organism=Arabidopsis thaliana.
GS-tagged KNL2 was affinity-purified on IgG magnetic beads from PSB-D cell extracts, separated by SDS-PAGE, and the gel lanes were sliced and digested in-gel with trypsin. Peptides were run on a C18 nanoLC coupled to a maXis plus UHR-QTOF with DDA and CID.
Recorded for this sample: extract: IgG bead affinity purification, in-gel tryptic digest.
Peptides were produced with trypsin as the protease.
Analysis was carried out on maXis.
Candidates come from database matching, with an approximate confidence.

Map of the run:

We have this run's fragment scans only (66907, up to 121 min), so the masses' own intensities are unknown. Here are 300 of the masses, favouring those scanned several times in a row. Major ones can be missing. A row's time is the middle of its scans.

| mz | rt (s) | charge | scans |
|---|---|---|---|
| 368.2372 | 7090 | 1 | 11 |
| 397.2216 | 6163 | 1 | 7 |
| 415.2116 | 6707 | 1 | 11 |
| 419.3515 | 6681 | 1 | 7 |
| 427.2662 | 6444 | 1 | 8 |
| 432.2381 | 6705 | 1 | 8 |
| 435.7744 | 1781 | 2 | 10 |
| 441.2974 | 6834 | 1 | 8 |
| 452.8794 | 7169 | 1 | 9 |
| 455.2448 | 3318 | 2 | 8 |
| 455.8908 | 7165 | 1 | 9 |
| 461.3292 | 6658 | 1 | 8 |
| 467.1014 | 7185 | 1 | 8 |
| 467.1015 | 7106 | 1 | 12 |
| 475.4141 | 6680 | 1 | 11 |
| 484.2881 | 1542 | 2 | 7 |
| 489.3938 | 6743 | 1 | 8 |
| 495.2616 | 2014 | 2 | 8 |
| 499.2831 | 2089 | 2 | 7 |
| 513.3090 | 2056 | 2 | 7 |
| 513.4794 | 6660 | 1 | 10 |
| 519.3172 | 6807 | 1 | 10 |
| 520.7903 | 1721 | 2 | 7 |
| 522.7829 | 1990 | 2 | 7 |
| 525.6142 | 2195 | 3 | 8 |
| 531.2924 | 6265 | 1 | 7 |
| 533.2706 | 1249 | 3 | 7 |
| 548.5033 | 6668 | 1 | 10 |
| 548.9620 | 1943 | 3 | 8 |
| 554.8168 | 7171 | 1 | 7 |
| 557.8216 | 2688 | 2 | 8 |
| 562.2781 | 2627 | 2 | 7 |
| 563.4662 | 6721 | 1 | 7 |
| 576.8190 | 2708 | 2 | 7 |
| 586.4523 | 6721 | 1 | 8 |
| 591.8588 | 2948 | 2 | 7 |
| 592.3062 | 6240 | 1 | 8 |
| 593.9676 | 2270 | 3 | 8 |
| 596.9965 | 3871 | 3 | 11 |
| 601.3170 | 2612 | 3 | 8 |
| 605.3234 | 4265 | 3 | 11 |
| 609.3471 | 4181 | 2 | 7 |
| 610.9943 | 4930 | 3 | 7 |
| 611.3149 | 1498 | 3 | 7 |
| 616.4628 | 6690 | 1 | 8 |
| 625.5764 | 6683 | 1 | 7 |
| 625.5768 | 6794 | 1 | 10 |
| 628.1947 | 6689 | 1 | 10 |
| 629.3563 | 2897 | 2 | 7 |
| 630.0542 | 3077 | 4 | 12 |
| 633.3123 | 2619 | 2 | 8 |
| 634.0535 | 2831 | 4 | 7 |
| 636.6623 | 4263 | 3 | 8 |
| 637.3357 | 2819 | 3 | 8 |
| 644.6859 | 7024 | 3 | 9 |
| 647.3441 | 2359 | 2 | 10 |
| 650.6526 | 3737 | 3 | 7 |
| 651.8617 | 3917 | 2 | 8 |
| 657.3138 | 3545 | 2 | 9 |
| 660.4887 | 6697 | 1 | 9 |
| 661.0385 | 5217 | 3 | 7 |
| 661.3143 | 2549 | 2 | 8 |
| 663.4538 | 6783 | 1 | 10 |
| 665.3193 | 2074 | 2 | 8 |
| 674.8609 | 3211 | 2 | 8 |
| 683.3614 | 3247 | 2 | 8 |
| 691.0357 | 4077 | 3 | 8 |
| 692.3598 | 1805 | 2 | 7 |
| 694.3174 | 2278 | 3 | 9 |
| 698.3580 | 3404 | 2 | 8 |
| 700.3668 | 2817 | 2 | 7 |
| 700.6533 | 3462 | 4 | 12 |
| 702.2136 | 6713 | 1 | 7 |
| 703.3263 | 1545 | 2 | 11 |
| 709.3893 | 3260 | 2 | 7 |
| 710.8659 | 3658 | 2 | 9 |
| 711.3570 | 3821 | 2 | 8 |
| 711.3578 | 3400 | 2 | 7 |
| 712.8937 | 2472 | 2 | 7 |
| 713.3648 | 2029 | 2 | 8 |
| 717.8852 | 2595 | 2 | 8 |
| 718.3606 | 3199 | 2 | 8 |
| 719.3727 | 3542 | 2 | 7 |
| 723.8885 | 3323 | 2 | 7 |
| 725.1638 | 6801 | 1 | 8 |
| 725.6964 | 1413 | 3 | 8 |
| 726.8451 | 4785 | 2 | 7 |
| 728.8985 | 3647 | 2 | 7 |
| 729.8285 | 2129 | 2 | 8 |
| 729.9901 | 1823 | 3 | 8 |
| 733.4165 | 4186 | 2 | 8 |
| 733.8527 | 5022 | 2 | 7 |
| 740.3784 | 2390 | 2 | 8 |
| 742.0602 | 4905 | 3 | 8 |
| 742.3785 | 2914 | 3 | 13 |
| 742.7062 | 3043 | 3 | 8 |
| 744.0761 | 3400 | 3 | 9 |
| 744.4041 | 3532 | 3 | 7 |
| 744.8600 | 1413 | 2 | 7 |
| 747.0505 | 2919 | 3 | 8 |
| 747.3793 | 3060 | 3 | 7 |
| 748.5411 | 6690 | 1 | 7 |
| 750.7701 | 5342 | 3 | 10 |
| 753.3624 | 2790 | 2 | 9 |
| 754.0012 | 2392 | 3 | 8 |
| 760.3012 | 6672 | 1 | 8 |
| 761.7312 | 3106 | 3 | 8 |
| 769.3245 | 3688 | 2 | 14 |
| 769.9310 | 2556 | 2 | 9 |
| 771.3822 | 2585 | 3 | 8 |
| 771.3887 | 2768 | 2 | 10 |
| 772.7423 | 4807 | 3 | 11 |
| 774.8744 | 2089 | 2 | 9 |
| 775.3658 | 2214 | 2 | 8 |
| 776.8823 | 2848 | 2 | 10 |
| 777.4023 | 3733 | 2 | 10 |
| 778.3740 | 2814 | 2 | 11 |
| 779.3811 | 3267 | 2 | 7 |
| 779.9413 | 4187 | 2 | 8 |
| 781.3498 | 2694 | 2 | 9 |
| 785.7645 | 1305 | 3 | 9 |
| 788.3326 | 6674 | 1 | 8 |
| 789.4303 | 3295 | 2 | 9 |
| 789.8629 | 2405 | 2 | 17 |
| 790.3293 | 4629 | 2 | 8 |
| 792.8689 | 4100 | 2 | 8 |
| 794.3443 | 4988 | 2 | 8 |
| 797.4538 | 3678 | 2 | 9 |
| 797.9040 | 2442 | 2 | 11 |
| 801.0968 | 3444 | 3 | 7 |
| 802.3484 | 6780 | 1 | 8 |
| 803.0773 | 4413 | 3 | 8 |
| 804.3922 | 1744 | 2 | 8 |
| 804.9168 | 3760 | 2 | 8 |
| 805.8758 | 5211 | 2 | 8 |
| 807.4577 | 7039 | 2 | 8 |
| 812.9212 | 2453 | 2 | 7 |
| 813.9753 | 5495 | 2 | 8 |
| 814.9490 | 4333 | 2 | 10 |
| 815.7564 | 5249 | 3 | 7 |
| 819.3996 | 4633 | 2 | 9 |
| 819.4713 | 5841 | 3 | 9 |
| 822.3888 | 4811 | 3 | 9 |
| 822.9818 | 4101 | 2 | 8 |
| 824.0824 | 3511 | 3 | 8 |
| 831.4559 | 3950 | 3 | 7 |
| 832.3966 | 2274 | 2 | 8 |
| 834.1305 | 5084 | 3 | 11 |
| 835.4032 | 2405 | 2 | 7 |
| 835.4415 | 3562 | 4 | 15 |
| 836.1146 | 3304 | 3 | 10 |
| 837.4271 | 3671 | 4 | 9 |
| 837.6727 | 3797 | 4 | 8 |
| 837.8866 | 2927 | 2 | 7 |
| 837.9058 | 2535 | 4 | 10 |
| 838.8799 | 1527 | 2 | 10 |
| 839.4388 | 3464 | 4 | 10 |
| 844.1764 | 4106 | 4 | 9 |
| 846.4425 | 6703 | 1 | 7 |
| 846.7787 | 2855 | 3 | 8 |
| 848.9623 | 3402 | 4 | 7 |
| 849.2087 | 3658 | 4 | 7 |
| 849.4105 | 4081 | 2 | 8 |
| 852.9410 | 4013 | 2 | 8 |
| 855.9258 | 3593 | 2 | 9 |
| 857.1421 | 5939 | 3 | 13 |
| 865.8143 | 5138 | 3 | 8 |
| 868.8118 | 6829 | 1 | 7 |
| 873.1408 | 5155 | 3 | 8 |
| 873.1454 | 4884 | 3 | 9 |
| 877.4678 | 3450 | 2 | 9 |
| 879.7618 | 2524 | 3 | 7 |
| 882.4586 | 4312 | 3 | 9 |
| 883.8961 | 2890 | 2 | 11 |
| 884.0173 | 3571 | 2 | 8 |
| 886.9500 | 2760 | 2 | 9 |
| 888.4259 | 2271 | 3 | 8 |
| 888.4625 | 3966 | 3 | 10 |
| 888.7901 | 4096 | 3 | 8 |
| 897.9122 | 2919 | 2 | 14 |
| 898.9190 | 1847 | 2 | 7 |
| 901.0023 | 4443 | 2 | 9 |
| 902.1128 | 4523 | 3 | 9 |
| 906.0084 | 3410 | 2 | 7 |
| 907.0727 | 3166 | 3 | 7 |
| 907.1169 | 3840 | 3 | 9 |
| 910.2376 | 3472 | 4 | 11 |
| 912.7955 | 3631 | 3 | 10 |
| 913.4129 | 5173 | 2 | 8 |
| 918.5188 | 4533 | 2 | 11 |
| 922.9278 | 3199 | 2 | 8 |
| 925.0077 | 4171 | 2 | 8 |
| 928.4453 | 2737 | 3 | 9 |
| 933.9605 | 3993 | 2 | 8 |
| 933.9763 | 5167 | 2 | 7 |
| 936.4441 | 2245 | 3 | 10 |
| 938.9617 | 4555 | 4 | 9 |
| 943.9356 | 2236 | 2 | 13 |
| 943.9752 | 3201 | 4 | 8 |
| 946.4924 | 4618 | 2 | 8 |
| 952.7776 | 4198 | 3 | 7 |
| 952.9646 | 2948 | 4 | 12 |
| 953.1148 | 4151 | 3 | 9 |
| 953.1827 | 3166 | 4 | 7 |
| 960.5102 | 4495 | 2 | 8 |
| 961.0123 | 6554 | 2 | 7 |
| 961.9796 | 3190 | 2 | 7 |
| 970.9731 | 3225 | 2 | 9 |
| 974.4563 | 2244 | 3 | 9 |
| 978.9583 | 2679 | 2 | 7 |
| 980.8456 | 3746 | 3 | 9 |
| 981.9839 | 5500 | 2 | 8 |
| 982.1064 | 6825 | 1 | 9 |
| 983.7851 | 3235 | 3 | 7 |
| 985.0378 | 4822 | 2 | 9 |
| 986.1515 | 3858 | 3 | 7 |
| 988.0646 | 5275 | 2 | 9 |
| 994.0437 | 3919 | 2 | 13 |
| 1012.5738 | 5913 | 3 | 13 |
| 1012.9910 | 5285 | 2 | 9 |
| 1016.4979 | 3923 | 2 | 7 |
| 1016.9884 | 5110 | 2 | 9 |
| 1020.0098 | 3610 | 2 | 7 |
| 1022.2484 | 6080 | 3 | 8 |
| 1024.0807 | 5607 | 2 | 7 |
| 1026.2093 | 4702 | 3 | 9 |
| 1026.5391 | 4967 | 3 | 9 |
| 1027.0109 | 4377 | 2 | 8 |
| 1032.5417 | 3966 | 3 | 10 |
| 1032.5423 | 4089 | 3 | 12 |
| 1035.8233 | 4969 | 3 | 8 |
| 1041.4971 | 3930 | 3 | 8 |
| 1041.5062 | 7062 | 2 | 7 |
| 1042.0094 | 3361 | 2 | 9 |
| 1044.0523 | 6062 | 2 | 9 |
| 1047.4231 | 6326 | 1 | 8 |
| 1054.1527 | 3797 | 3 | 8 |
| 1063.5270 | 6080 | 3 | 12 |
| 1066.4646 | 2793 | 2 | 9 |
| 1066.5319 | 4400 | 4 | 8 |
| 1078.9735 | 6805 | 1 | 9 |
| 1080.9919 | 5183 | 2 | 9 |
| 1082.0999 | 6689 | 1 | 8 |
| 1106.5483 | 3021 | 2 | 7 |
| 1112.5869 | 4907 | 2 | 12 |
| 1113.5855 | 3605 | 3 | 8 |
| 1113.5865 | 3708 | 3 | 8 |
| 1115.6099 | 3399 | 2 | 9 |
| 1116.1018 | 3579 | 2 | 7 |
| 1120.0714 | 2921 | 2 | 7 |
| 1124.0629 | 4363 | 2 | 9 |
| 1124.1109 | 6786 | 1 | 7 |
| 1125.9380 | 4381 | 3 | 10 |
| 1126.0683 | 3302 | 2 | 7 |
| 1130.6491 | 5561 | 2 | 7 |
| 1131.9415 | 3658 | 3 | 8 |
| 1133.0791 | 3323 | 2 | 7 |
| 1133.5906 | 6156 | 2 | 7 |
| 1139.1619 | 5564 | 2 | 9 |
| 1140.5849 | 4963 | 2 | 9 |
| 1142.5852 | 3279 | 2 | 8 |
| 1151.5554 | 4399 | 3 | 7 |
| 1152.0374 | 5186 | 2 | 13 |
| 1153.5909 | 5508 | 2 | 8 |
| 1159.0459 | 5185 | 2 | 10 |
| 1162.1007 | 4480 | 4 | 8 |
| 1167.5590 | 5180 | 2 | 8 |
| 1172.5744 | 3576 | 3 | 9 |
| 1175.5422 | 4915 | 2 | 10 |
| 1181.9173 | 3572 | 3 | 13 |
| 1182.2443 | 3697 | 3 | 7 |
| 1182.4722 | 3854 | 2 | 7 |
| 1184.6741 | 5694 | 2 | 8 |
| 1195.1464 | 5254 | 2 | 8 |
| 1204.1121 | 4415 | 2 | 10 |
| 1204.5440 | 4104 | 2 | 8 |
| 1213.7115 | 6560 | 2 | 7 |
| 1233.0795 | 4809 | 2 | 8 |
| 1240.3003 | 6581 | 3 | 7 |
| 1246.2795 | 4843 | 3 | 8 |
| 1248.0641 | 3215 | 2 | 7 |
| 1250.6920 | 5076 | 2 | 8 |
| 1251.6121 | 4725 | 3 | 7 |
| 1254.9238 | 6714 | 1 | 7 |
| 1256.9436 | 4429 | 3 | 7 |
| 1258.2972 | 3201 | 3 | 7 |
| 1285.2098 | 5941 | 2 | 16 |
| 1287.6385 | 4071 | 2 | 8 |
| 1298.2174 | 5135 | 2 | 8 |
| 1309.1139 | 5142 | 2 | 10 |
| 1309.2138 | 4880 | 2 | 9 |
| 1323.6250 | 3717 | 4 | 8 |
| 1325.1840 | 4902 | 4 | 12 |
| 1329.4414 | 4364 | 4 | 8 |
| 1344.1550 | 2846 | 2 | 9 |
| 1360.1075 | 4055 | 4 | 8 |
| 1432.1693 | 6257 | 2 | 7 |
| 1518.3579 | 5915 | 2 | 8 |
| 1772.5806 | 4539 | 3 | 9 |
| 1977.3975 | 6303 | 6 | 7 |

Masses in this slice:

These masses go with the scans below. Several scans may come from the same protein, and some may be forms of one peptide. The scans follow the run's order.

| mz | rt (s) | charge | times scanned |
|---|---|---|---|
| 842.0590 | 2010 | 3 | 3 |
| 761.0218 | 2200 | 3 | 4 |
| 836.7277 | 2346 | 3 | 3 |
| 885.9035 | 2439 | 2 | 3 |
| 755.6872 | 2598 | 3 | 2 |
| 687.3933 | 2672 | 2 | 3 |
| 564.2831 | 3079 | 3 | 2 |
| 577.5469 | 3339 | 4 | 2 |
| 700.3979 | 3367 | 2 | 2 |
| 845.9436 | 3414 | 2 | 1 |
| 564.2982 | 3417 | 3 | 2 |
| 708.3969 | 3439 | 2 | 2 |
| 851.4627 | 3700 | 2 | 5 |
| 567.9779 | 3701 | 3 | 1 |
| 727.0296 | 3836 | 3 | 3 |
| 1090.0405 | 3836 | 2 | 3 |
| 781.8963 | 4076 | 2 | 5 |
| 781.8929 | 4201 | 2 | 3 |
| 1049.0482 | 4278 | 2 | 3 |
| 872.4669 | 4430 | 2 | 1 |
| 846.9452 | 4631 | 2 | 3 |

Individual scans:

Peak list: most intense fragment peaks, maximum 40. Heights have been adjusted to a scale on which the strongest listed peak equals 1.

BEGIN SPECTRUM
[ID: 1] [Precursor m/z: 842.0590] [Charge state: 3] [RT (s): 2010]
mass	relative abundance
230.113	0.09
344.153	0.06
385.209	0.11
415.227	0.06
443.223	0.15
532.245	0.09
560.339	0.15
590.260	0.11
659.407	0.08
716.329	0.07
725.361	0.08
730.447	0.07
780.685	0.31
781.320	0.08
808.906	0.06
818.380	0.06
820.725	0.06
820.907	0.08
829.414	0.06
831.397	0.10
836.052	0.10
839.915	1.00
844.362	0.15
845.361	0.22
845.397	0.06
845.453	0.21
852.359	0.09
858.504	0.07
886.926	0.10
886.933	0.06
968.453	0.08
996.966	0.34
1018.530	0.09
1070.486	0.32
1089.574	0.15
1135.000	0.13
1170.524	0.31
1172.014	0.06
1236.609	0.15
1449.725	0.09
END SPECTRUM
Fragment matches:
y15^2+: 829.414
y16^2+ +D: 886.926
y17^2+ +Y: 968.453
y18^2+ +G: 996.966
y19^2+ +M[+15.9949]: 1070.486
y20^2+ +E: 1135.000
y21^2+ +A: 1170.524
y21^3+: 780.685
y22^3+ +L: 818.380
b4: 385.209
b5 +M[+15.9949]: 532.245
y15-NH3^2+: 820.907
precursor-CH4SO^3+: 820.725
precursor-H2O^3+: 836.052
Peptide candidates:
* ALAEM[+15.9949]GYDVTSVHGNLTESDRDK (0.90)
Source protein: DEAD-box ATP-dependent RNA helicase 38 (RH38, Q93ZG7)

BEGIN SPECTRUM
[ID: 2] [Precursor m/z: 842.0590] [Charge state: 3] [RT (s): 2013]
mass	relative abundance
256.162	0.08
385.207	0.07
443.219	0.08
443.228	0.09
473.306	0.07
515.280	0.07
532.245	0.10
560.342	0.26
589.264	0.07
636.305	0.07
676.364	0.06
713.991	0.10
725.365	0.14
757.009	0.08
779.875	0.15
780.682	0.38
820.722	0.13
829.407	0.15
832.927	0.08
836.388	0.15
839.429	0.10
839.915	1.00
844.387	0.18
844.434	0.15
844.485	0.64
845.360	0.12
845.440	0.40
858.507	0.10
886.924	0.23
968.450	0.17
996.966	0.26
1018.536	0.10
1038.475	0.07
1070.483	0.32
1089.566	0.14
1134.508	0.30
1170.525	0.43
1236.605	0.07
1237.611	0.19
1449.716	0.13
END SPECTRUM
The same precursor as scan 1 and at about the same time. Shared peaks include that scan's b5, y15^2+, y16^2+, y17^2+, y18^2+, y19^2+, y21^2+ and y21^3+.
Fragment matches:
y11^2+: 636.305
y14^2+ +TSV: 779.875
y15^2+ +V: 829.407
y16^2+ +D: 886.924
y17^2+ +Y: 968.450
y18^2+ +G: 996.966
y19^2+ +M[+15.9949]: 1070.483
y20^3+ +E: 757.009
y21^2+ +A: 1170.525
y21^3+: 780.682
b3 +ALA: 256.162
b4 +E: 385.207
b5 +M[+15.9949]: 532.245
b6 +G: 589.264
precursor-CH4SO^3+: 820.722
precursor-NH3^3+: 836.388
Peptide candidates:
* ALAEM[+15.9949]GYDVTSVHGNLTESDRDK (0.90)
Source protein: DEAD-box ATP-dependent RNA helicase 38 (RH38, Q93ZG7)

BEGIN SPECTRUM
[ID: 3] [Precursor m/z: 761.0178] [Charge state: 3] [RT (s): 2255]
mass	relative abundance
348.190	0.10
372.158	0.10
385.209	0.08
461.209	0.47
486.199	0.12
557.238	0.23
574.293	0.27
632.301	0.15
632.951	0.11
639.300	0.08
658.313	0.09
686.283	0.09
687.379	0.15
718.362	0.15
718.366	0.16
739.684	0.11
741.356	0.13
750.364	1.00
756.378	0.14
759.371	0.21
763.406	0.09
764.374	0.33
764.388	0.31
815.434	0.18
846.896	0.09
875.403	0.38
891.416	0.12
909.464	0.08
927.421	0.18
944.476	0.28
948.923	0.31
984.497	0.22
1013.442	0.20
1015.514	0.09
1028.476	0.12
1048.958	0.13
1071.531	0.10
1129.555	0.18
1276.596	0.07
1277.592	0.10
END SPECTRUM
Relative to scan 1, the neutral mass is about 243.12 Da lighter. The peaks in common include that scan's b4. Moved by the same mass, divided by the ion's charge: that scan's y17^2+ to 846.896 (y15^2+ here), y18^2+ to 875.403 (y16^2+ here), y19^2+ to 948.923 (y17^2+ here), y20^2+ to 1013.442 (y18^2+ here), y21^2+ to 1048.958 (y19^2+ here).
Fragment matches:
y8: 891.416
y9 +H: 1028.476
y12^2+ +TSV: 658.313
y15^2+ +YDV: 846.896
y16^2+ +G: 875.403
y17^2+ +M[+15.9949]: 948.923
y18^2+ +E: 1013.442
y19^2+ +A: 1048.958
b4: 385.209
precursor-CH4SO^3+: 739.684
int. LAEM[+15.9949]: 461.209
Peptide candidates:
* ALAEM[+15.9949]GYDVTSVHGNLTESDR (0.90)
Source protein: DEAD-box ATP-dependent RNA helicase 38 (RH38, Q93ZG7)

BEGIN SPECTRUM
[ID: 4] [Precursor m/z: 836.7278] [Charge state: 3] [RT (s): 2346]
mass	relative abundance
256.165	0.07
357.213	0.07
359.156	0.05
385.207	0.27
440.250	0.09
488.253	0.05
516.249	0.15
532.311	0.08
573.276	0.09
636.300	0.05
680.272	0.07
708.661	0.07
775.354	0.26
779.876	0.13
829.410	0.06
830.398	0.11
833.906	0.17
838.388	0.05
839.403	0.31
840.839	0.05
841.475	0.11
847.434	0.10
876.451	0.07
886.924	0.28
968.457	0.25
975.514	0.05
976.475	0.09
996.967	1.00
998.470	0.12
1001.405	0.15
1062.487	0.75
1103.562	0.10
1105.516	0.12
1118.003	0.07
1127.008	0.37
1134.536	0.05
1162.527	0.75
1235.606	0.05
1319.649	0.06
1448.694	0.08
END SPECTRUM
Relative to scan 1, the neutral mass is about 15.99 Da lighter. Recurring here: scan 1's b4, y15^2+, y16^2+, y17^2+ and y18^2+. Shifted by that mass, divided by the ion's charge: scan 1's b5 to 516.249, y19^2+ to 1062.487, y20^2+ to 1127.008, y21^2+ to 1162.527, y21^3+ to 775.354.
Fragment matches:
y10: 1134.536
y11^2+ +H: 636.300
y14^2+ +TSV: 779.876
y15^2+ +V: 829.410
y16^2+ +D: 886.924
y17^2+ +Y: 968.457
y18^2+ +G: 996.967
y19^2+ +M: 1062.487
y20^2+ +E: 1127.008
y21^2+ +A: 1162.527
y21^3+: 775.354
b3 +ALA: 256.165
b4 +E: 385.207
b5 +M: 516.249
b6 +G: 573.276
y20-H2O^2+: 1118.003
a4: 357.213
a5: 488.253
Peptide candidates:
* ALAEMGYDVTSVHGNLTESDRDK (0.90)
Source protein: DEAD-box ATP-dependent RNA helicase 38 (RH38, Q93ZG7)

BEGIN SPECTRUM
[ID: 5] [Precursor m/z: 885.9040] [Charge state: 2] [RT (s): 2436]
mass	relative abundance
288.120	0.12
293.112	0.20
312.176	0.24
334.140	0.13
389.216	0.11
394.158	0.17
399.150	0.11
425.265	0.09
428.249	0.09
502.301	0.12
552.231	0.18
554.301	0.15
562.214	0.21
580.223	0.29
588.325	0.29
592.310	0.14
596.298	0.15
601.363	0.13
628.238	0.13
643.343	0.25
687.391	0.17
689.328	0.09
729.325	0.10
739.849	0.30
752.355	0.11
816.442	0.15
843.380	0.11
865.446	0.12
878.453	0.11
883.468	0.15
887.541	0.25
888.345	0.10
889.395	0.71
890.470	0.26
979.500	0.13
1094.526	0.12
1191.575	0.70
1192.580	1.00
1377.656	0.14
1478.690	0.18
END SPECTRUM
Fragment matches:
y2 +HR: 312.176
y3 +L: 425.265
y4 +Y: 588.325
y5 +V: 687.391
y6 +E: 816.442
y7 +Y: 979.500
y8 +D: 1094.526
y9 +P: 1191.575
y9^2+: 596.298
y11 +GE: 1377.656
y11^2+: 689.328
y12 +T: 1478.690
y12^2+: 739.849
b2 +YE: 293.112
b3 +T: 394.158
b5 +GE: 580.223
b5-H2O: 562.214
a5: 552.231
int. ETG: 288.120
int. GEPD: 399.150
y9 iso1: 1192.580
Peptide candidates:
* YETGEPDYEVYLHR (0.99)
Source protein: DEAD-box ATP-dependent RNA helicase 38 (RH38, Q93ZG7)

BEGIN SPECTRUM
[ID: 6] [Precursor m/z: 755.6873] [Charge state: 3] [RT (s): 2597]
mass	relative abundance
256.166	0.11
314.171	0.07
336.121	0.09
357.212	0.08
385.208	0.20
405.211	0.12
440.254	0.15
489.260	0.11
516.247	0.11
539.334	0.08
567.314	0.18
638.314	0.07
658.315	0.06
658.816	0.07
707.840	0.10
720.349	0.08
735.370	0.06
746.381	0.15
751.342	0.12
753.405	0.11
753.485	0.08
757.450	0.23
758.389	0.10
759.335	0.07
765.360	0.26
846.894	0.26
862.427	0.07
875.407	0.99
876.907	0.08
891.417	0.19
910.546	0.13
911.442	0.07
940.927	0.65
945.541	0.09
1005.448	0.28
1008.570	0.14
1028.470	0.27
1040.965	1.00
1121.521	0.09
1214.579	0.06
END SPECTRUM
Relative to scan 3, the neutral mass is about 15.99 Da lighter. Shared peaks include that scan's b4, y8, y9, y12^2+, y15^2+ and y16^2+. Moved by the same mass, divided by the ion's charge: that scan's y17^2+ to 940.927, y18^2+ to 1005.448, y19^2+ to 1040.965.
Fragment matches:
y6: 720.349
y8 +GN: 891.417
y9 +H: 1028.470
y11 +SV: 1214.579
y12^2+ +T: 658.315
y13^2+ +V: 707.840
y14^2+ +D: 765.360
y15^2+ +Y: 846.894
y16^2+ +G: 875.407
y17^2+ +M: 940.927
y18^2+ +E: 1005.448
y19^2+ +A: 1040.965
b3 +ALA: 256.166
b4 +E: 385.208
b5 +M: 516.247
a4: 357.212
int. LAE: 314.171
int. GYD: 336.121
y12^2+ iso1: 658.816
Peptide candidates:
* ALAEMGYDVTSVHGNLTESDR (0.99)
Source protein: DEAD-box ATP-dependent RNA helicase 38 (RH38, Q93ZG7)

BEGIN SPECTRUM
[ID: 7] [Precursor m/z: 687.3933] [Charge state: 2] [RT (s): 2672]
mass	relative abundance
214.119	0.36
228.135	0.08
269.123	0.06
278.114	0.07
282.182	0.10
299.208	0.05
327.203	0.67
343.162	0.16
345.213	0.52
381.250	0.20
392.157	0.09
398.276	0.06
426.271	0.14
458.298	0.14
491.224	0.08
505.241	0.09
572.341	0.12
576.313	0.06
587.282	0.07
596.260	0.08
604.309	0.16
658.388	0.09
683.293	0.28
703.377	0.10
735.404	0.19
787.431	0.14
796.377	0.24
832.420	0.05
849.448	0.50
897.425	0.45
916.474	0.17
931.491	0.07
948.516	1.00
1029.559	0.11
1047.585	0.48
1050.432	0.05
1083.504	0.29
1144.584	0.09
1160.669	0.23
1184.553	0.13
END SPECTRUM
Fragment matches:
y3 +PTK: 345.213
y4 +L: 458.298
y5 +N: 572.341
y6 +Y: 735.404
y7 +N: 849.448
y8 +V: 948.516
y9 +V: 1047.585
y10 +L: 1160.669
b2 +VN: 214.119
b3 +L: 327.203
b4 +V: 426.271
y7-NH3: 832.420
y8-NH3: 931.491
a3: 299.208
a4: 398.276
int. NY: 278.114
int. NYN: 392.157
int. VNYN: 491.224
int. NYNL: 505.241
Peptide candidates:
* VNLVVNYNLPTK (0.99)
Source protein: DEAD-box ATP-dependent RNA helicase 38 (RH38, Q93ZG7)
Further peaks fit a co-eluting peptide: LNDLEEALQQAK, 2+, precursor 686.36. Ions: b2 228.135, b3 343.162, y6 658.388, y7 787.431, y8 916.474, y9 1029.559, y10 1144.584

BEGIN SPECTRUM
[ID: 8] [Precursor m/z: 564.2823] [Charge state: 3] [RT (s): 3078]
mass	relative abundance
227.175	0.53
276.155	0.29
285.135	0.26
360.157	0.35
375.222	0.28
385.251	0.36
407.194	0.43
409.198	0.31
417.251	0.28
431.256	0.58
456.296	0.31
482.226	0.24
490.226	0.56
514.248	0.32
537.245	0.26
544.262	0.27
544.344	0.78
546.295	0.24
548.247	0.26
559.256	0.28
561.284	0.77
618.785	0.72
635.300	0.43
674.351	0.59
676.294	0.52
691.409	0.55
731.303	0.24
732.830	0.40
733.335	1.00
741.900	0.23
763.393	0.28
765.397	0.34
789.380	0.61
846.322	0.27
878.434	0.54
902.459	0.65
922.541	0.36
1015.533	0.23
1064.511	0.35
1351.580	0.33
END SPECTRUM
Fragment matches:
y2 +EK: 276.155
y3 +M: 407.194
y5 +EV: 635.300
y6 +K: 763.393
y7 +D: 878.434
y8 +W: 1064.511
y10^2+ +DG: 618.785
y11 +D: 1351.580
y11^2+: 676.294
y12^2+ +L: 732.830
y13^2+ +L: 789.380
b2 +LL: 227.175
int. EVM: 360.157
Peptide candidates:
* LLLDDGWDKEVMEK (0.99)
Source protein: DEAD-box ATP-dependent RNA helicase 38 (RH38, Q93ZG7)

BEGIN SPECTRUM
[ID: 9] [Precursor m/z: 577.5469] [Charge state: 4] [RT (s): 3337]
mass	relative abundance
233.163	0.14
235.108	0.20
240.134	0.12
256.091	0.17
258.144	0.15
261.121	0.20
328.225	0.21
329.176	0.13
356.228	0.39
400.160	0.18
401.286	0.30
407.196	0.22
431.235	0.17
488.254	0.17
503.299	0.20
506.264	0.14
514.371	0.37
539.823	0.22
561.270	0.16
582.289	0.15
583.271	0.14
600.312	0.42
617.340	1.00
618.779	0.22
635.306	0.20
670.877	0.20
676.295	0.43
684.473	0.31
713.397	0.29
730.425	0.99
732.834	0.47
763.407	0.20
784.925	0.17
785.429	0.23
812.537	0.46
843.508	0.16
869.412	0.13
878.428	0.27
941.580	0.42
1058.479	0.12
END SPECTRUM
Relative to scan 8, the neutral mass is about 616.33 Da heavier. Shared peaks include scan 8's y3, y5, y6, y7, y10^2+, y11^2+ and y12^2+. Moved by the same mass: scan 8's b2 to 843.508 (b8 here).
Fragment matches:
y3 +MEK: 407.196
y4 +V: 506.264
y5 +E: 635.306
y6 +K: 763.407
y7 +D: 878.428
y9^2+ +GW: 561.270
y10^2+ +D: 618.779
y11^2+ +D: 676.295
y12^2+ +L: 732.834
b4: 356.228
b5 +F: 503.299
b6 +N: 617.340
b7 +L: 730.425
b8 +L: 843.508
y2-H2O: 258.144
y4-H2O: 488.254
b3-NH3: 240.134
b6-NH3: 600.312
b7-NH3: 713.397
Peptide candidates:
* KGAVFNLLLDDGWDKEVMEK (0.99)
Source protein: DEAD-box ATP-dependent RNA helicase 38 (RH38, Q93ZG7)
Further peaks fit a co-eluting peptide: GTDIFDHEQGLILLR, 3+, precursor 576.31. Ions: y3 401.286, y4 514.371, y6 684.473, y7 812.537, y8 941.580

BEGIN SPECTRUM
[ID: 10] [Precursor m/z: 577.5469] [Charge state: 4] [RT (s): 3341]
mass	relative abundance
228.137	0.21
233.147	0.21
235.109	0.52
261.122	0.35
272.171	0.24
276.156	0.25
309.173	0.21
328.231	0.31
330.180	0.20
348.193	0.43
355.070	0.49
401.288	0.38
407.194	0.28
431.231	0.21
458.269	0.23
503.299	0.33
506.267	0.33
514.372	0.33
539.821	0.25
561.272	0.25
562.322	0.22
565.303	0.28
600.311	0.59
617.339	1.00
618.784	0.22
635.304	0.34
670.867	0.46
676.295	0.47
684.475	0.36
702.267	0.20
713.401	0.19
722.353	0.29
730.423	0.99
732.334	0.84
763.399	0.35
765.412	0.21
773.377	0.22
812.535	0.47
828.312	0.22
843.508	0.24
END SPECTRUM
Same precursor as scan 9 and at about the same time. Recurring here: that scan's b8, y3, y4, y5, y6, y9^2+, y10^2+ and y11^2+.
Fragment matches:
y2 +EK: 276.156
y3 +M: 407.194
y4 +V: 506.267
y5 +E: 635.304
y6 +K: 763.399
y9^2+ +GWD: 561.272
y10^2+ +D: 618.784
y11^2+ +D: 676.295
b5: 503.299
b6 +N: 617.339
b6^2+: 309.173
b7 +L: 730.423
b8 +L: 843.508
b6-NH3: 600.311
b7-NH3: 713.401
Peptide candidates:
* KGAVFNLLLDDGWDKEVMEK (0.99)
Source protein: DEAD-box ATP-dependent RNA helicase 38 (RH38, Q93ZG7)
Further peaks fit a co-eluting peptide: GTDIFDHEQGLILLR, 3+, precursor 576.31. Ions: y3 401.288, y4 514.372, y6 684.475, y7 812.535

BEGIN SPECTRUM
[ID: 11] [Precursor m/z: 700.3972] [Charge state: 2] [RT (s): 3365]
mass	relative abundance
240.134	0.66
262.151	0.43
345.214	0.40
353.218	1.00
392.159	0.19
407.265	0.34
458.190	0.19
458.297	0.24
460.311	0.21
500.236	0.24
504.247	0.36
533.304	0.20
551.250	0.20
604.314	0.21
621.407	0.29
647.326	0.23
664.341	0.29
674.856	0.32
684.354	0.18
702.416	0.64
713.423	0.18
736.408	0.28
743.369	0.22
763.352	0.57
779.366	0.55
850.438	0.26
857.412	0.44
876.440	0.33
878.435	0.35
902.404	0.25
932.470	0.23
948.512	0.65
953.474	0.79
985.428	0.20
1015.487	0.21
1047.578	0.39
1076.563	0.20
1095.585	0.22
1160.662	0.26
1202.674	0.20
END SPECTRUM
Fragment matches:
y3 +PTK: 345.214
y4 +L: 458.297
y8: 948.512
y9 +V: 1047.578
y10 +L: 1160.662
b2 +[+26.0157]-VN: 240.134
b3 +L: 353.218
int. NYN: 392.159
Peptide candidates:
* [+26.0157]-VNLVVNYNLPTK (0.40)
* anything else (0.60)
Source protein: DEAD-box ATP-dependent RNA helicase 38 (RH38, Q93ZG7), if the peptide is right

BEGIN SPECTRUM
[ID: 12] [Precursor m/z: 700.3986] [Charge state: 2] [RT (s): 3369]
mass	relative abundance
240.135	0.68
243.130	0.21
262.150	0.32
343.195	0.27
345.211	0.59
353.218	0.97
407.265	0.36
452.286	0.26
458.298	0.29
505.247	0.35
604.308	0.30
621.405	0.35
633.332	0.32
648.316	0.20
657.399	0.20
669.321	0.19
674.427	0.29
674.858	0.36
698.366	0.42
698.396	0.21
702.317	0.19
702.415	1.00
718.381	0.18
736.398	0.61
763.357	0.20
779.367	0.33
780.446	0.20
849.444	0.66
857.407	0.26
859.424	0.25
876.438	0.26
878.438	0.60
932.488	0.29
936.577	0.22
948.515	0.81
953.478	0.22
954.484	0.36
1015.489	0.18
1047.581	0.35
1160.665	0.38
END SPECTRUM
Against scan 7, the neutral mass is about 26.01 Da heavier. Recurring here: scan 7's y3, y4, y7, y8, y9 and y10. Shifted by that mass: scan 7's b2 to 240.135, b3 to 353.218, b4 to 452.286.
Fragment matches:
y3 +PTK: 345.211
y4 +L: 458.298
y7 +NYN: 849.444
y8 +V: 948.515
y9 +V: 1047.581
y10 +L: 1160.665
b2 +[+26.0157]-VN: 240.135
b3 +L: 353.218
b4 +V: 452.286
y6-NH3: 718.381
Peptide candidates:
* [+26.0157]-VNLVVNYNLPTK (0.85)
* anything else (0.15)
Source protein: DEAD-box ATP-dependent RNA helicase 38 (RH38, Q93ZG7)

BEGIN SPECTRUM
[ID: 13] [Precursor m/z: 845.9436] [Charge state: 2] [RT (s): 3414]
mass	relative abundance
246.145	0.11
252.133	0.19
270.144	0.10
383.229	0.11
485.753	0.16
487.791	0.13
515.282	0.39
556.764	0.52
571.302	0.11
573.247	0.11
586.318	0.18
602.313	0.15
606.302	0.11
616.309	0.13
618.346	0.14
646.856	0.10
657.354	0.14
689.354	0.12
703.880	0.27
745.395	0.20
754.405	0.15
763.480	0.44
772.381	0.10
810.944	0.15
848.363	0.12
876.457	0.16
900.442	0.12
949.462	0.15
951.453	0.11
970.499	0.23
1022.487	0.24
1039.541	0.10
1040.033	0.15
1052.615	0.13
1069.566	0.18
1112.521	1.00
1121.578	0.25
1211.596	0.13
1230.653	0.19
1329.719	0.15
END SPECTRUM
Fragment matches:
y7: 848.363
Peptide candidates:
* KGAVFNLLLDDGWDK (0.60)
* anything else (0.40)
Source protein: DEAD-box ATP-dependent RNA helicase 38 (RH38, Q93ZG7), if the peptide is right

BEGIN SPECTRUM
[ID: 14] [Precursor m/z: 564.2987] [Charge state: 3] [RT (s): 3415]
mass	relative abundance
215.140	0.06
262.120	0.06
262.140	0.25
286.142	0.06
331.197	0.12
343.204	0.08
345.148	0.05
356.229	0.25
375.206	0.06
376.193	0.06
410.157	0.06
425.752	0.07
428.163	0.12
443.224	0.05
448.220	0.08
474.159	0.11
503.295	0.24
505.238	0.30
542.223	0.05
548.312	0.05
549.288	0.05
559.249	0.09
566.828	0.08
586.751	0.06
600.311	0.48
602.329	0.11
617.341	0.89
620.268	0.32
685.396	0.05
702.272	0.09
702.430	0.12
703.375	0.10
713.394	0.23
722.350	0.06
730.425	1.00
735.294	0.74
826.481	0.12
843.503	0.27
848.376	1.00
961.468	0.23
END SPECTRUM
Relative to scan 9, this peptide measures about 616.28 Da lighter. Recurring here: that scan's b4, b5, b6, b7 and b8. Moved by the same mass: scan 9's y7 to 262.140 (y2 here).
Fragment matches:
y2 +DK: 262.140
y3 +W: 448.220
y4 +G: 505.238
y5 +D: 620.268
y6 +D: 735.294
y7 +L: 848.376
y8 +L: 961.468
b4: 356.229
b5 +F: 503.295
b6 +N: 617.341
b7 +L: 730.425
b8 +L: 843.503
b6-NH3: 600.311
b7-NH3: 713.394
b8-NH3: 826.481
a7: 702.430
int. FN: 262.120
int. FNL: 375.206
int. DDGW: 474.159
Peptide candidates:
* KGAVFNLLLDDGWDK (0.99)
Source protein: DEAD-box ATP-dependent RNA helicase 38 (RH38, Q93ZG7)

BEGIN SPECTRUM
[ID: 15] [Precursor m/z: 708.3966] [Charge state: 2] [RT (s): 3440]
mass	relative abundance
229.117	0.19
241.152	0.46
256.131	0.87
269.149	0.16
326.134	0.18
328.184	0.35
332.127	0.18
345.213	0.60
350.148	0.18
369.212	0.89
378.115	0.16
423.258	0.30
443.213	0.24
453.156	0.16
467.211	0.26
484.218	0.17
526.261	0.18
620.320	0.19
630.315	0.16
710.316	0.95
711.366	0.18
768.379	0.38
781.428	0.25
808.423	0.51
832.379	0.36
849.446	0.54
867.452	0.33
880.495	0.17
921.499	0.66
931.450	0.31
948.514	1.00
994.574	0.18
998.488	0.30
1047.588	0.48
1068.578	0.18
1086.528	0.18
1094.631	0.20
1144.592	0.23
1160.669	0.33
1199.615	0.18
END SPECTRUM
Fragment matches:
y3 +PTK: 345.213
y7: 849.446
y8 +V: 948.514
y9 +V: 1047.588
y10 +L: 1160.669
b2 +[+42.0106]-VN: 256.131
b3 +L: 369.212
y3-NH3: 328.184
Peptide candidates:
* [+42.0106]-VNLVVNYNLPTK (0.35)
* anything else (0.65)
Source protein: DEAD-box ATP-dependent RNA helicase 38 (RH38, Q93ZG7), if the peptide is right

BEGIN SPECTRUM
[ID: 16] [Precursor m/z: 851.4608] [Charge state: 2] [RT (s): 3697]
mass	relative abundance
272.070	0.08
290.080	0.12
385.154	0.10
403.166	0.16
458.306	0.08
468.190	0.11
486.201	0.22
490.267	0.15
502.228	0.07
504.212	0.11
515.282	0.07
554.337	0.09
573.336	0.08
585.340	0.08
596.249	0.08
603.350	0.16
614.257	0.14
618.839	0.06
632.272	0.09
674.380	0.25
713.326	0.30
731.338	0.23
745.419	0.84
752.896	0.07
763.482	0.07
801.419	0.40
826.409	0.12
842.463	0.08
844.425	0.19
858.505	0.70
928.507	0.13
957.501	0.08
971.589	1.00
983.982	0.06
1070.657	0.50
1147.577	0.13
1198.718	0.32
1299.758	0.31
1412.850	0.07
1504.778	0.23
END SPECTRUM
Fragment matches:
y4: 458.306
y5 +D: 573.336
y6 +T: 674.380
y7 +A: 745.419
y8 +I: 858.505
y9 +L: 971.589
y10 +V: 1070.657
y11 +Q: 1198.718
y12 +T: 1299.758
y13 +L: 1412.850
b2 +EC[+57.0215]: 290.080
b3 +L: 403.166
b4 +T: 504.212
b5 +Q: 632.272
b6 +V: 731.338
b7 +L: 844.425
b8 +I: 957.501
b2-H2O: 272.070
b3-H2O: 385.154
b4-H2O: 486.201
b5-H2O: 614.257
b6-H2O: 713.326
b7-H2O: 826.409
precursor-H2O^2+: 842.463
Peptide candidates:
* EC[+57.0215]LTQVLIATDVIAR (0.99)
Source protein: DEAD-box ATP-dependent RNA helicase 38 (RH38, Q93ZG7)

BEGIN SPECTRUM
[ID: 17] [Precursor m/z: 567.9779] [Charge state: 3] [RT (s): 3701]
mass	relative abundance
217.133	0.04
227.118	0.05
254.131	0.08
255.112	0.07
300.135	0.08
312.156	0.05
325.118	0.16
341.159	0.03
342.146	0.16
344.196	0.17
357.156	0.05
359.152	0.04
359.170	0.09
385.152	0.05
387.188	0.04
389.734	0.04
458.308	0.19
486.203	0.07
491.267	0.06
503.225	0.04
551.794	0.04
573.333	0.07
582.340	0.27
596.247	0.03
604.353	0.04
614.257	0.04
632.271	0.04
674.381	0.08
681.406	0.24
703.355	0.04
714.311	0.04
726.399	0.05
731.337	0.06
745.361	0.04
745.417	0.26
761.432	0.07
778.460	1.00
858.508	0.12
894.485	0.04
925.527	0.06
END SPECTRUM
Same neutral mass as scan 16, in a different charge state and at about the same time. The peaks in common include scan 16's b5, b6, y4, y5, y6, y7 and y8.
Fragment matches:
y4: 458.308
y5 +D: 573.333
y6 +T: 674.381
y7 +A: 745.417
y8 +I: 858.508
b5: 632.271
b6 +V: 731.337
b3-H2O: 385.152
b4-H2O: 486.203
b5-H2O: 614.257
b6-NH3: 714.311
int. ATDV: 387.188
int. C[+57.0215]LTQ: 503.225
Peptide candidates:
* EC[+57.0215]LTQVLIATDVIAR (0.99)
Source protein: DEAD-box ATP-dependent RNA helicase 38 (RH38, Q93ZG7)
Further peaks fit a co-eluting peptide: NPFPVFFLR, 2+, precursor 568.82. Ions: b3 359.170, y4 582.340, y5 681.406, y6 778.460, y7 925.527

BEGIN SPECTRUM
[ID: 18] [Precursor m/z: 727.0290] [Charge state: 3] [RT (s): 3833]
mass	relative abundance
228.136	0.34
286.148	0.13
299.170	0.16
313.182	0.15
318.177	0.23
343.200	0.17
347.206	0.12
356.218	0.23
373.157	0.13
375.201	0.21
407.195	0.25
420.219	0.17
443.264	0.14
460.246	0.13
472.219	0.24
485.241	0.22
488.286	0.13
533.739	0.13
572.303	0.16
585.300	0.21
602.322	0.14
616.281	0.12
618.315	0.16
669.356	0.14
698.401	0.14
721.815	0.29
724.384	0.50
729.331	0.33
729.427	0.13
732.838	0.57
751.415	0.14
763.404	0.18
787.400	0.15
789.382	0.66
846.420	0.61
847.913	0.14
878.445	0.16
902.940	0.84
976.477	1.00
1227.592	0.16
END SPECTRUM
Relative to scan 9, this peptide measures about 128.09 Da lighter. The peaks in common include that scan's y3, y6, y7 and y12^2+. Shifted by that mass: scan 9's b4 to 228.136 (b3 here), b5 to 375.201 (b4 here), b7 to 602.322 (b6 here).
Fragment matches:
y3 +MEK: 407.195
y6 +KEV: 763.404
y7 +D: 878.445
y12^2+: 732.838
y13^2+ +L: 789.382
y15^2+ +NL: 902.940
y16^2+ +F: 976.477
b3 +GAV: 228.136
b4 +F: 375.201
b6 +NL: 602.322
b5-NH3: 472.219
b6-NH3: 585.300
b7-NH3: 698.401
a4: 347.206
int. FNLL: 488.286
Peptide candidates:
* GAVFNLLLDDGWDKEVMEK (0.90)
Source protein: DEAD-box ATP-dependent RNA helicase 38 (RH38, Q93ZG7)

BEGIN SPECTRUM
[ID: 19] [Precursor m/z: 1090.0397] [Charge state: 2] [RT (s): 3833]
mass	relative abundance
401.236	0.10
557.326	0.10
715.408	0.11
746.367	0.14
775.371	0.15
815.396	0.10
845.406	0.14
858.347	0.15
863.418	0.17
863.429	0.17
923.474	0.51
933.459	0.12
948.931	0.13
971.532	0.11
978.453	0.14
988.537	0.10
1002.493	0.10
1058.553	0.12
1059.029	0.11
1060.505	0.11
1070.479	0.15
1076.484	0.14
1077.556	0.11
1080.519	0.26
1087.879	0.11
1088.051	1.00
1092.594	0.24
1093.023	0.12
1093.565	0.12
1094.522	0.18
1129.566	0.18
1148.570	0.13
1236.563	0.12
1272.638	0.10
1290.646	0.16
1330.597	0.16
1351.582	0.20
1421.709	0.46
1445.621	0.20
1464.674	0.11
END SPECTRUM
Fragment matches:
y10: 1236.563
y11 +D: 1351.582
y12 +L: 1464.674
b7: 715.408
b10 +LDD: 1058.553
y6-NH3: 746.367
Peptide candidates:
* GAVFNLLLDDGWDKEVMEK (0.60)
* anything else (0.40)
Source protein: DEAD-box ATP-dependent RNA helicase 38 (RH38, Q93ZG7), if the peptide is right

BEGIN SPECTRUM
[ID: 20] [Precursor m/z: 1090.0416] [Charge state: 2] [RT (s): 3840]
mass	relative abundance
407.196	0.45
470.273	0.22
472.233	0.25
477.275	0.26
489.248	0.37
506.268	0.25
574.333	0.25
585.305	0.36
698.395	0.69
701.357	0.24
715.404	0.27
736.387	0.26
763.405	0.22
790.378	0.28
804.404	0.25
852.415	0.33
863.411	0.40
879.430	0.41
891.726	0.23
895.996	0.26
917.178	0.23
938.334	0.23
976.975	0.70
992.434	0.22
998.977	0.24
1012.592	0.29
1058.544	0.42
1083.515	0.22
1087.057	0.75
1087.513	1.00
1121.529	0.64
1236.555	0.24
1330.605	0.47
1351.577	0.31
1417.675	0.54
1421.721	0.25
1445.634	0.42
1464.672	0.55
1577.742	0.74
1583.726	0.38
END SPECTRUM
Relative to scan 9, the neutral mass is about 128.09 Da lighter. The peaks in common include that scan's y3, y4 and y6. Moved by the same mass: scan 9's b6 to 489.248 (b5 here), b8 to 715.404 (b7 here).
Fragment matches:
y3 +MEK: 407.196
y4 +V: 506.268
y6 +KE: 763.405
y9 +GWD: 1121.529
y10 +D: 1236.555
y11 +D: 1351.577
y12 +L: 1464.672
y13 +L: 1577.742
b5: 489.248
b7 +LL: 715.404
b10 +LDD: 1058.544
b6-NH3: 585.305
b7-NH3: 698.395
Peptide candidates:
* GAVFNLLLDDGWDKEVMEK (0.99)
Source protein: DEAD-box ATP-dependent RNA helicase 38 (RH38, Q93ZG7)

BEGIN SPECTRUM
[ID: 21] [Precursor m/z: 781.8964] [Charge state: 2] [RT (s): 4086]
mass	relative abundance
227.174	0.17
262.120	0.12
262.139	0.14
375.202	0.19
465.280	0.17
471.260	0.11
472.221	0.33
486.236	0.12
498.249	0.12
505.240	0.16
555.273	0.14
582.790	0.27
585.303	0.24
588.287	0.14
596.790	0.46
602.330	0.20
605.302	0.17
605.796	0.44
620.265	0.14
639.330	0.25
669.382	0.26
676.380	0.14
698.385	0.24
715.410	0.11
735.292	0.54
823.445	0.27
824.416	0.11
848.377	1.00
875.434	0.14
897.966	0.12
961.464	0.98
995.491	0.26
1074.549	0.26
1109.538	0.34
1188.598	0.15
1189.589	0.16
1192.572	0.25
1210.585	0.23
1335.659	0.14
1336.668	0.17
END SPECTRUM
Relative to scan 14, the neutral mass is about 128.10 Da lighter. Shared peaks include that scan's y2, y4, y5, y6, y7 and y8. Moved by the same mass: scan 14's b5 to 375.202 (b4 here), b7 to 602.330 (b6 here), b8 to 715.410 (b7 here).
Fragment matches:
y2 +DK: 262.139
y4 +GW: 505.240
y5 +D: 620.265
y6 +D: 735.292
y7 +L: 848.377
y8 +L: 961.464
y9 +L: 1074.549
y10 +N: 1188.598
y11 +F: 1335.659
b4: 375.202
b6 +NL: 602.330
b7 +L: 715.410
b5-NH3: 472.221
b6-NH3: 585.303
b7-NH3: 698.385
int. LL: 227.174
int. FN: 262.120
y11 iso1: 1336.668
Peptide candidates:
* GAVFNLLLDDGWDK (0.99)
Source protein: DEAD-box ATP-dependent RNA helicase 38 (RH38, Q93ZG7)

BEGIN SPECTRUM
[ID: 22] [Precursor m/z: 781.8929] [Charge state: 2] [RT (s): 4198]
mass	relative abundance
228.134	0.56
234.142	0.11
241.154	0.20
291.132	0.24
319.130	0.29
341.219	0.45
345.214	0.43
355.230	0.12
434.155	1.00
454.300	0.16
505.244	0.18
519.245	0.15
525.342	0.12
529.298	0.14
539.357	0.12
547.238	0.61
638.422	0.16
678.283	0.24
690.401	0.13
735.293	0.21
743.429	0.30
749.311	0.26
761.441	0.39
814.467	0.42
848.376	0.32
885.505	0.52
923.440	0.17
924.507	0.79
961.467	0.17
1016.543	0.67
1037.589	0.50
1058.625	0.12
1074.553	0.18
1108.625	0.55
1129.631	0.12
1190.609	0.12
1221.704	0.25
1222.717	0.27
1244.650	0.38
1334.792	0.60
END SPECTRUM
The same precursor as scan 21, but 2 min later. The peaks in common include scan 21's y4, y6, y7, y8 and y9.
Fragment matches:
y4: 505.244
y6 +DD: 735.293
y7 +L: 848.376
y8 +L: 961.467
y9 +L: 1074.553
b3 +GAV: 228.134
Peptide candidates:
* GAVFNLLLDDGWDK (0.90)
Source protein: DEAD-box ATP-dependent RNA helicase 38 (RH38, Q93ZG7)
Further peaks fit a co-eluting peptide: VQILALYALETLSK, 2+, precursor 781.46. Ions: b3 341.219, b4 454.300, b5 525.342, b6 638.422, y6 690.401, y7 761.441, y8 924.507, y9 1037.589, y10 1108.625, y11 1221.704, y12 1334.792

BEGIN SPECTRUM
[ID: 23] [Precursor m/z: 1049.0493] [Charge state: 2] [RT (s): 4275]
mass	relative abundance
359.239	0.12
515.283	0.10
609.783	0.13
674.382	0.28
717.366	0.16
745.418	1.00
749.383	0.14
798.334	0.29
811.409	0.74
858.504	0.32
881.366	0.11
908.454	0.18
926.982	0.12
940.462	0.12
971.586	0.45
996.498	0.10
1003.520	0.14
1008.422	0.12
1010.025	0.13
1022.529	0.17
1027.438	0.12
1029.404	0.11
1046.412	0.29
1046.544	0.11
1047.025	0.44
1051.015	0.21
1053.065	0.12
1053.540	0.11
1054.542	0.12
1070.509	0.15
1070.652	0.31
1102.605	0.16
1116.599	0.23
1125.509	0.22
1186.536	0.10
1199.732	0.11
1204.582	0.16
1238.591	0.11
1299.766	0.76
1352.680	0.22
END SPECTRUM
Fragment matches:
y3 +IAR: 359.239
y6 +TDV: 674.382
y7 +A: 745.418
y8 +I: 858.504
y9 +L: 971.586
y10 +V: 1070.652
y12 +TQ: 1299.766
b6: 798.334
b8 +TQ: 1027.438
b11 +VLI: 1352.680
b7-H2O: 881.366
Peptide candidates:
* EFKEC[+47.9847]LTQVLIATDVIAR (0.35)
* anything else (0.65)
Source protein: DEAD-box ATP-dependent RNA helicase 38 (RH38, Q93ZG7), if the peptide is right

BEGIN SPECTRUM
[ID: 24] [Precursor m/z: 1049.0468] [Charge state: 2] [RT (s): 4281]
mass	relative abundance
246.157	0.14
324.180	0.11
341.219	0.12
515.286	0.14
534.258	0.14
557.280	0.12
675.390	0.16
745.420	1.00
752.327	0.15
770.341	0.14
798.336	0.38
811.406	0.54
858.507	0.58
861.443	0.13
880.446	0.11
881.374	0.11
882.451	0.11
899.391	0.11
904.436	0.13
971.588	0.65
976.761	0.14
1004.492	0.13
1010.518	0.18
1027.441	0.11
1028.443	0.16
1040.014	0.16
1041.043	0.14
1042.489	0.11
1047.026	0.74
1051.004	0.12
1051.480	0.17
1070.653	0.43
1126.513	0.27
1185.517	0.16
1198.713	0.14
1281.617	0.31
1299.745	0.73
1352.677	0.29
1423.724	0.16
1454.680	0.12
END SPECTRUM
Relative to scan 17, this peptide measures about 395.17 Da heavier. Recurring here: that scan's y7 and y8. Moved by the same mass: scan 17's b5 to 1027.441 (b8 here), b6 to 1126.513 (b9 here).
Fragment matches:
y2 +AR: 246.157
y7: 745.420
y8 +I: 858.507
y9 +L: 971.588
y10 +V: 1070.653
y11 +Q: 1198.713
y12 +T: 1299.745
b4: 534.258
b6 +C[+47.9847]L: 798.336
b7 +T: 899.391
b8 +Q: 1027.441
b9 +V: 1126.513
b11 +LI: 1352.677
b12 +A: 1423.724
b7-H2O: 881.374
b14-H2O^2+: 811.406
a6: 770.341
int. QVL: 341.219
Peptide candidates:
* EFKEC[+47.9847]LTQVLIATDVIAR (0.85)
* anything else (0.15)
Source protein: DEAD-box ATP-dependent RNA helicase 38 (RH38, Q93ZG7)

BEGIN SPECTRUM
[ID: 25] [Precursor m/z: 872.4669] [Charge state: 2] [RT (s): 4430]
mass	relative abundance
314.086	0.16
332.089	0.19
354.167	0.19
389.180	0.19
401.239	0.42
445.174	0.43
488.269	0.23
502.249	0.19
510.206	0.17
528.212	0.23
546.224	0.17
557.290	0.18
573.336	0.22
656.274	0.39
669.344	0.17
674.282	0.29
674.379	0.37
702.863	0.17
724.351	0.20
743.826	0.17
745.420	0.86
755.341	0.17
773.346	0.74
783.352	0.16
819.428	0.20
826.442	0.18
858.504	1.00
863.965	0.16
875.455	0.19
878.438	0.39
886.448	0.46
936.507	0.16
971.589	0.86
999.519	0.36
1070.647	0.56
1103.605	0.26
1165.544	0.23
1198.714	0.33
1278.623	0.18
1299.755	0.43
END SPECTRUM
Relative to scan 17, the neutral mass is about 42.01 Da heavier. Recurring here: that scan's y5, y6, y7 and y8. Shifted by that mass: that scan's b5 to 674.282, b6 to 773.346.
Fragment matches:
y5: 573.336
y6 +T: 674.379
y7 +A: 745.420
y8 +I: 858.504
y9 +L: 971.589
y10 +V: 1070.647
y11 +Q: 1198.714
y12 +T: 1299.755
b2 +[+42.0106]-EC[+57.0215]: 332.089
b3 +L: 445.174
b4 +T: 546.224
b5 +Q: 674.282
b6 +V: 773.346
b8 +LI: 999.519
b2-H2O: 314.086
b4-H2O: 528.212
b5-H2O: 656.274
b6-H2O: 755.341
precursor-NH3^2+: 863.965
Peptide candidates:
* [+42.0106]-EC[+57.0215]LTQVLIATDVIAR (0.90)
Source protein: DEAD-box ATP-dependent RNA helicase 38 (RH38, Q93ZG7)

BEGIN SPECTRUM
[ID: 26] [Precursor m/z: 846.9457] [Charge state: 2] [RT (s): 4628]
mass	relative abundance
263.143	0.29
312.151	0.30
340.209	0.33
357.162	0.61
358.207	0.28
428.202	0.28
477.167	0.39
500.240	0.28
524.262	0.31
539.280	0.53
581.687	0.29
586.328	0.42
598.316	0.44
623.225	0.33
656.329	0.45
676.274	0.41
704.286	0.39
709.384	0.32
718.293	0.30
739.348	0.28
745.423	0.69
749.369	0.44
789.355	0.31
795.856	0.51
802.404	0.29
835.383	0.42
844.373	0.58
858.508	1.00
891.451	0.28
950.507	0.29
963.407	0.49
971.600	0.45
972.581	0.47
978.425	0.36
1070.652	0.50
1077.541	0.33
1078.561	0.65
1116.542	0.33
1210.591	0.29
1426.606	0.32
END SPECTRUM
Fragment matches:
y7: 745.423
y8 +I: 858.508
y9 +L: 971.600
y10 +V: 1070.652
b5: 623.225
b7 +VL: 835.383
b4-H2O: 477.167
b6-H2O: 704.286
Peptide candidates:
* EC[+47.9847]LTQVLIATDVIAR (0.35)
* anything else (0.65)
Source protein: DEAD-box ATP-dependent RNA helicase 38 (RH38, Q93ZG7), if the peptide is right

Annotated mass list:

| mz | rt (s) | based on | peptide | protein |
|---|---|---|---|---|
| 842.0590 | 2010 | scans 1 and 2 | ALAEM[+15.9949]GYDVTSVHGNLTESDRDK | RH38 |
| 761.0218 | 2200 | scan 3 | ALAEM[+15.9949]GYDVTSVHGNLTESDR | RH38 |
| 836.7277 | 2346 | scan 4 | ALAEMGYDVTSVHGNLTESDRDK | RH38 |
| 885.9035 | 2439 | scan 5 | YETGEPDYEVYLHR | RH38 |
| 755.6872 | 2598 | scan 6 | ALAEMGYDVTSVHGNLTESDR | RH38 |
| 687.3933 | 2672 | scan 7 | VNLVVNYNLPTK | RH38 |
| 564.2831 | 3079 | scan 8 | LLLDDGWDKEVMEK | RH38 |
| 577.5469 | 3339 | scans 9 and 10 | KGAVFNLLLDDGWDKEVMEK | RH38 |
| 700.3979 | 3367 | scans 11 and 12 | [+26.0157]-VNLVVNYNLPTK | RH38 |
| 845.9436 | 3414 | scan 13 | KGAVFNLLLDDGWDK (uncertain) | RH38, if the peptide is right |
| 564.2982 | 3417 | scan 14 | KGAVFNLLLDDGWDK | RH38 |
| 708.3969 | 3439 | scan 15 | [+42.0106]-VNLVVNYNLPTK (only a guess) | RH38, if the peptide is right |
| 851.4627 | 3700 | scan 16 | EC[+57.0215]LTQVLIATDVIAR | RH38 |
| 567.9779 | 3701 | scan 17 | EC[+57.0215]LTQVLIATDVIAR | RH38 |
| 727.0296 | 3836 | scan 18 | GAVFNLLLDDGWDKEVMEK | RH38 |
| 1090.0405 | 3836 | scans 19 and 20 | GAVFNLLLDDGWDKEVMEK | RH38 |
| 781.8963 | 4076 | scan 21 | GAVFNLLLDDGWDK | RH38 |
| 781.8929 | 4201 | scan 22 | GAVFNLLLDDGWDK | RH38 |
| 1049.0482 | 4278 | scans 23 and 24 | EFKEC[+47.9847]LTQVLIATDVIAR | RH38 |
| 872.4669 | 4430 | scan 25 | [+42.0106]-EC[+57.0215]LTQVLIATDVIAR | RH38 |
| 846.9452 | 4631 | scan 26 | EC[+47.9847]LTQVLIATDVIAR (only a guess) | RH38, if the peptide is right |

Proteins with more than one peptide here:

- Scans 1, 2, 3, 4, 5, 6, 7, 8, 9, 10, 12, 14, 16, 17, 18, 20, 21, 22, 24 and 25: 11 peptides of DEAD-box ATP-dependent RNA helicase 38 (RH38, Q93ZG7). These scans cover residues 359-381, 385-402, 409-434 and 444-463 of its 496 residues. Scans 11, 13, 15, 19, 23 and 26 may belong here too.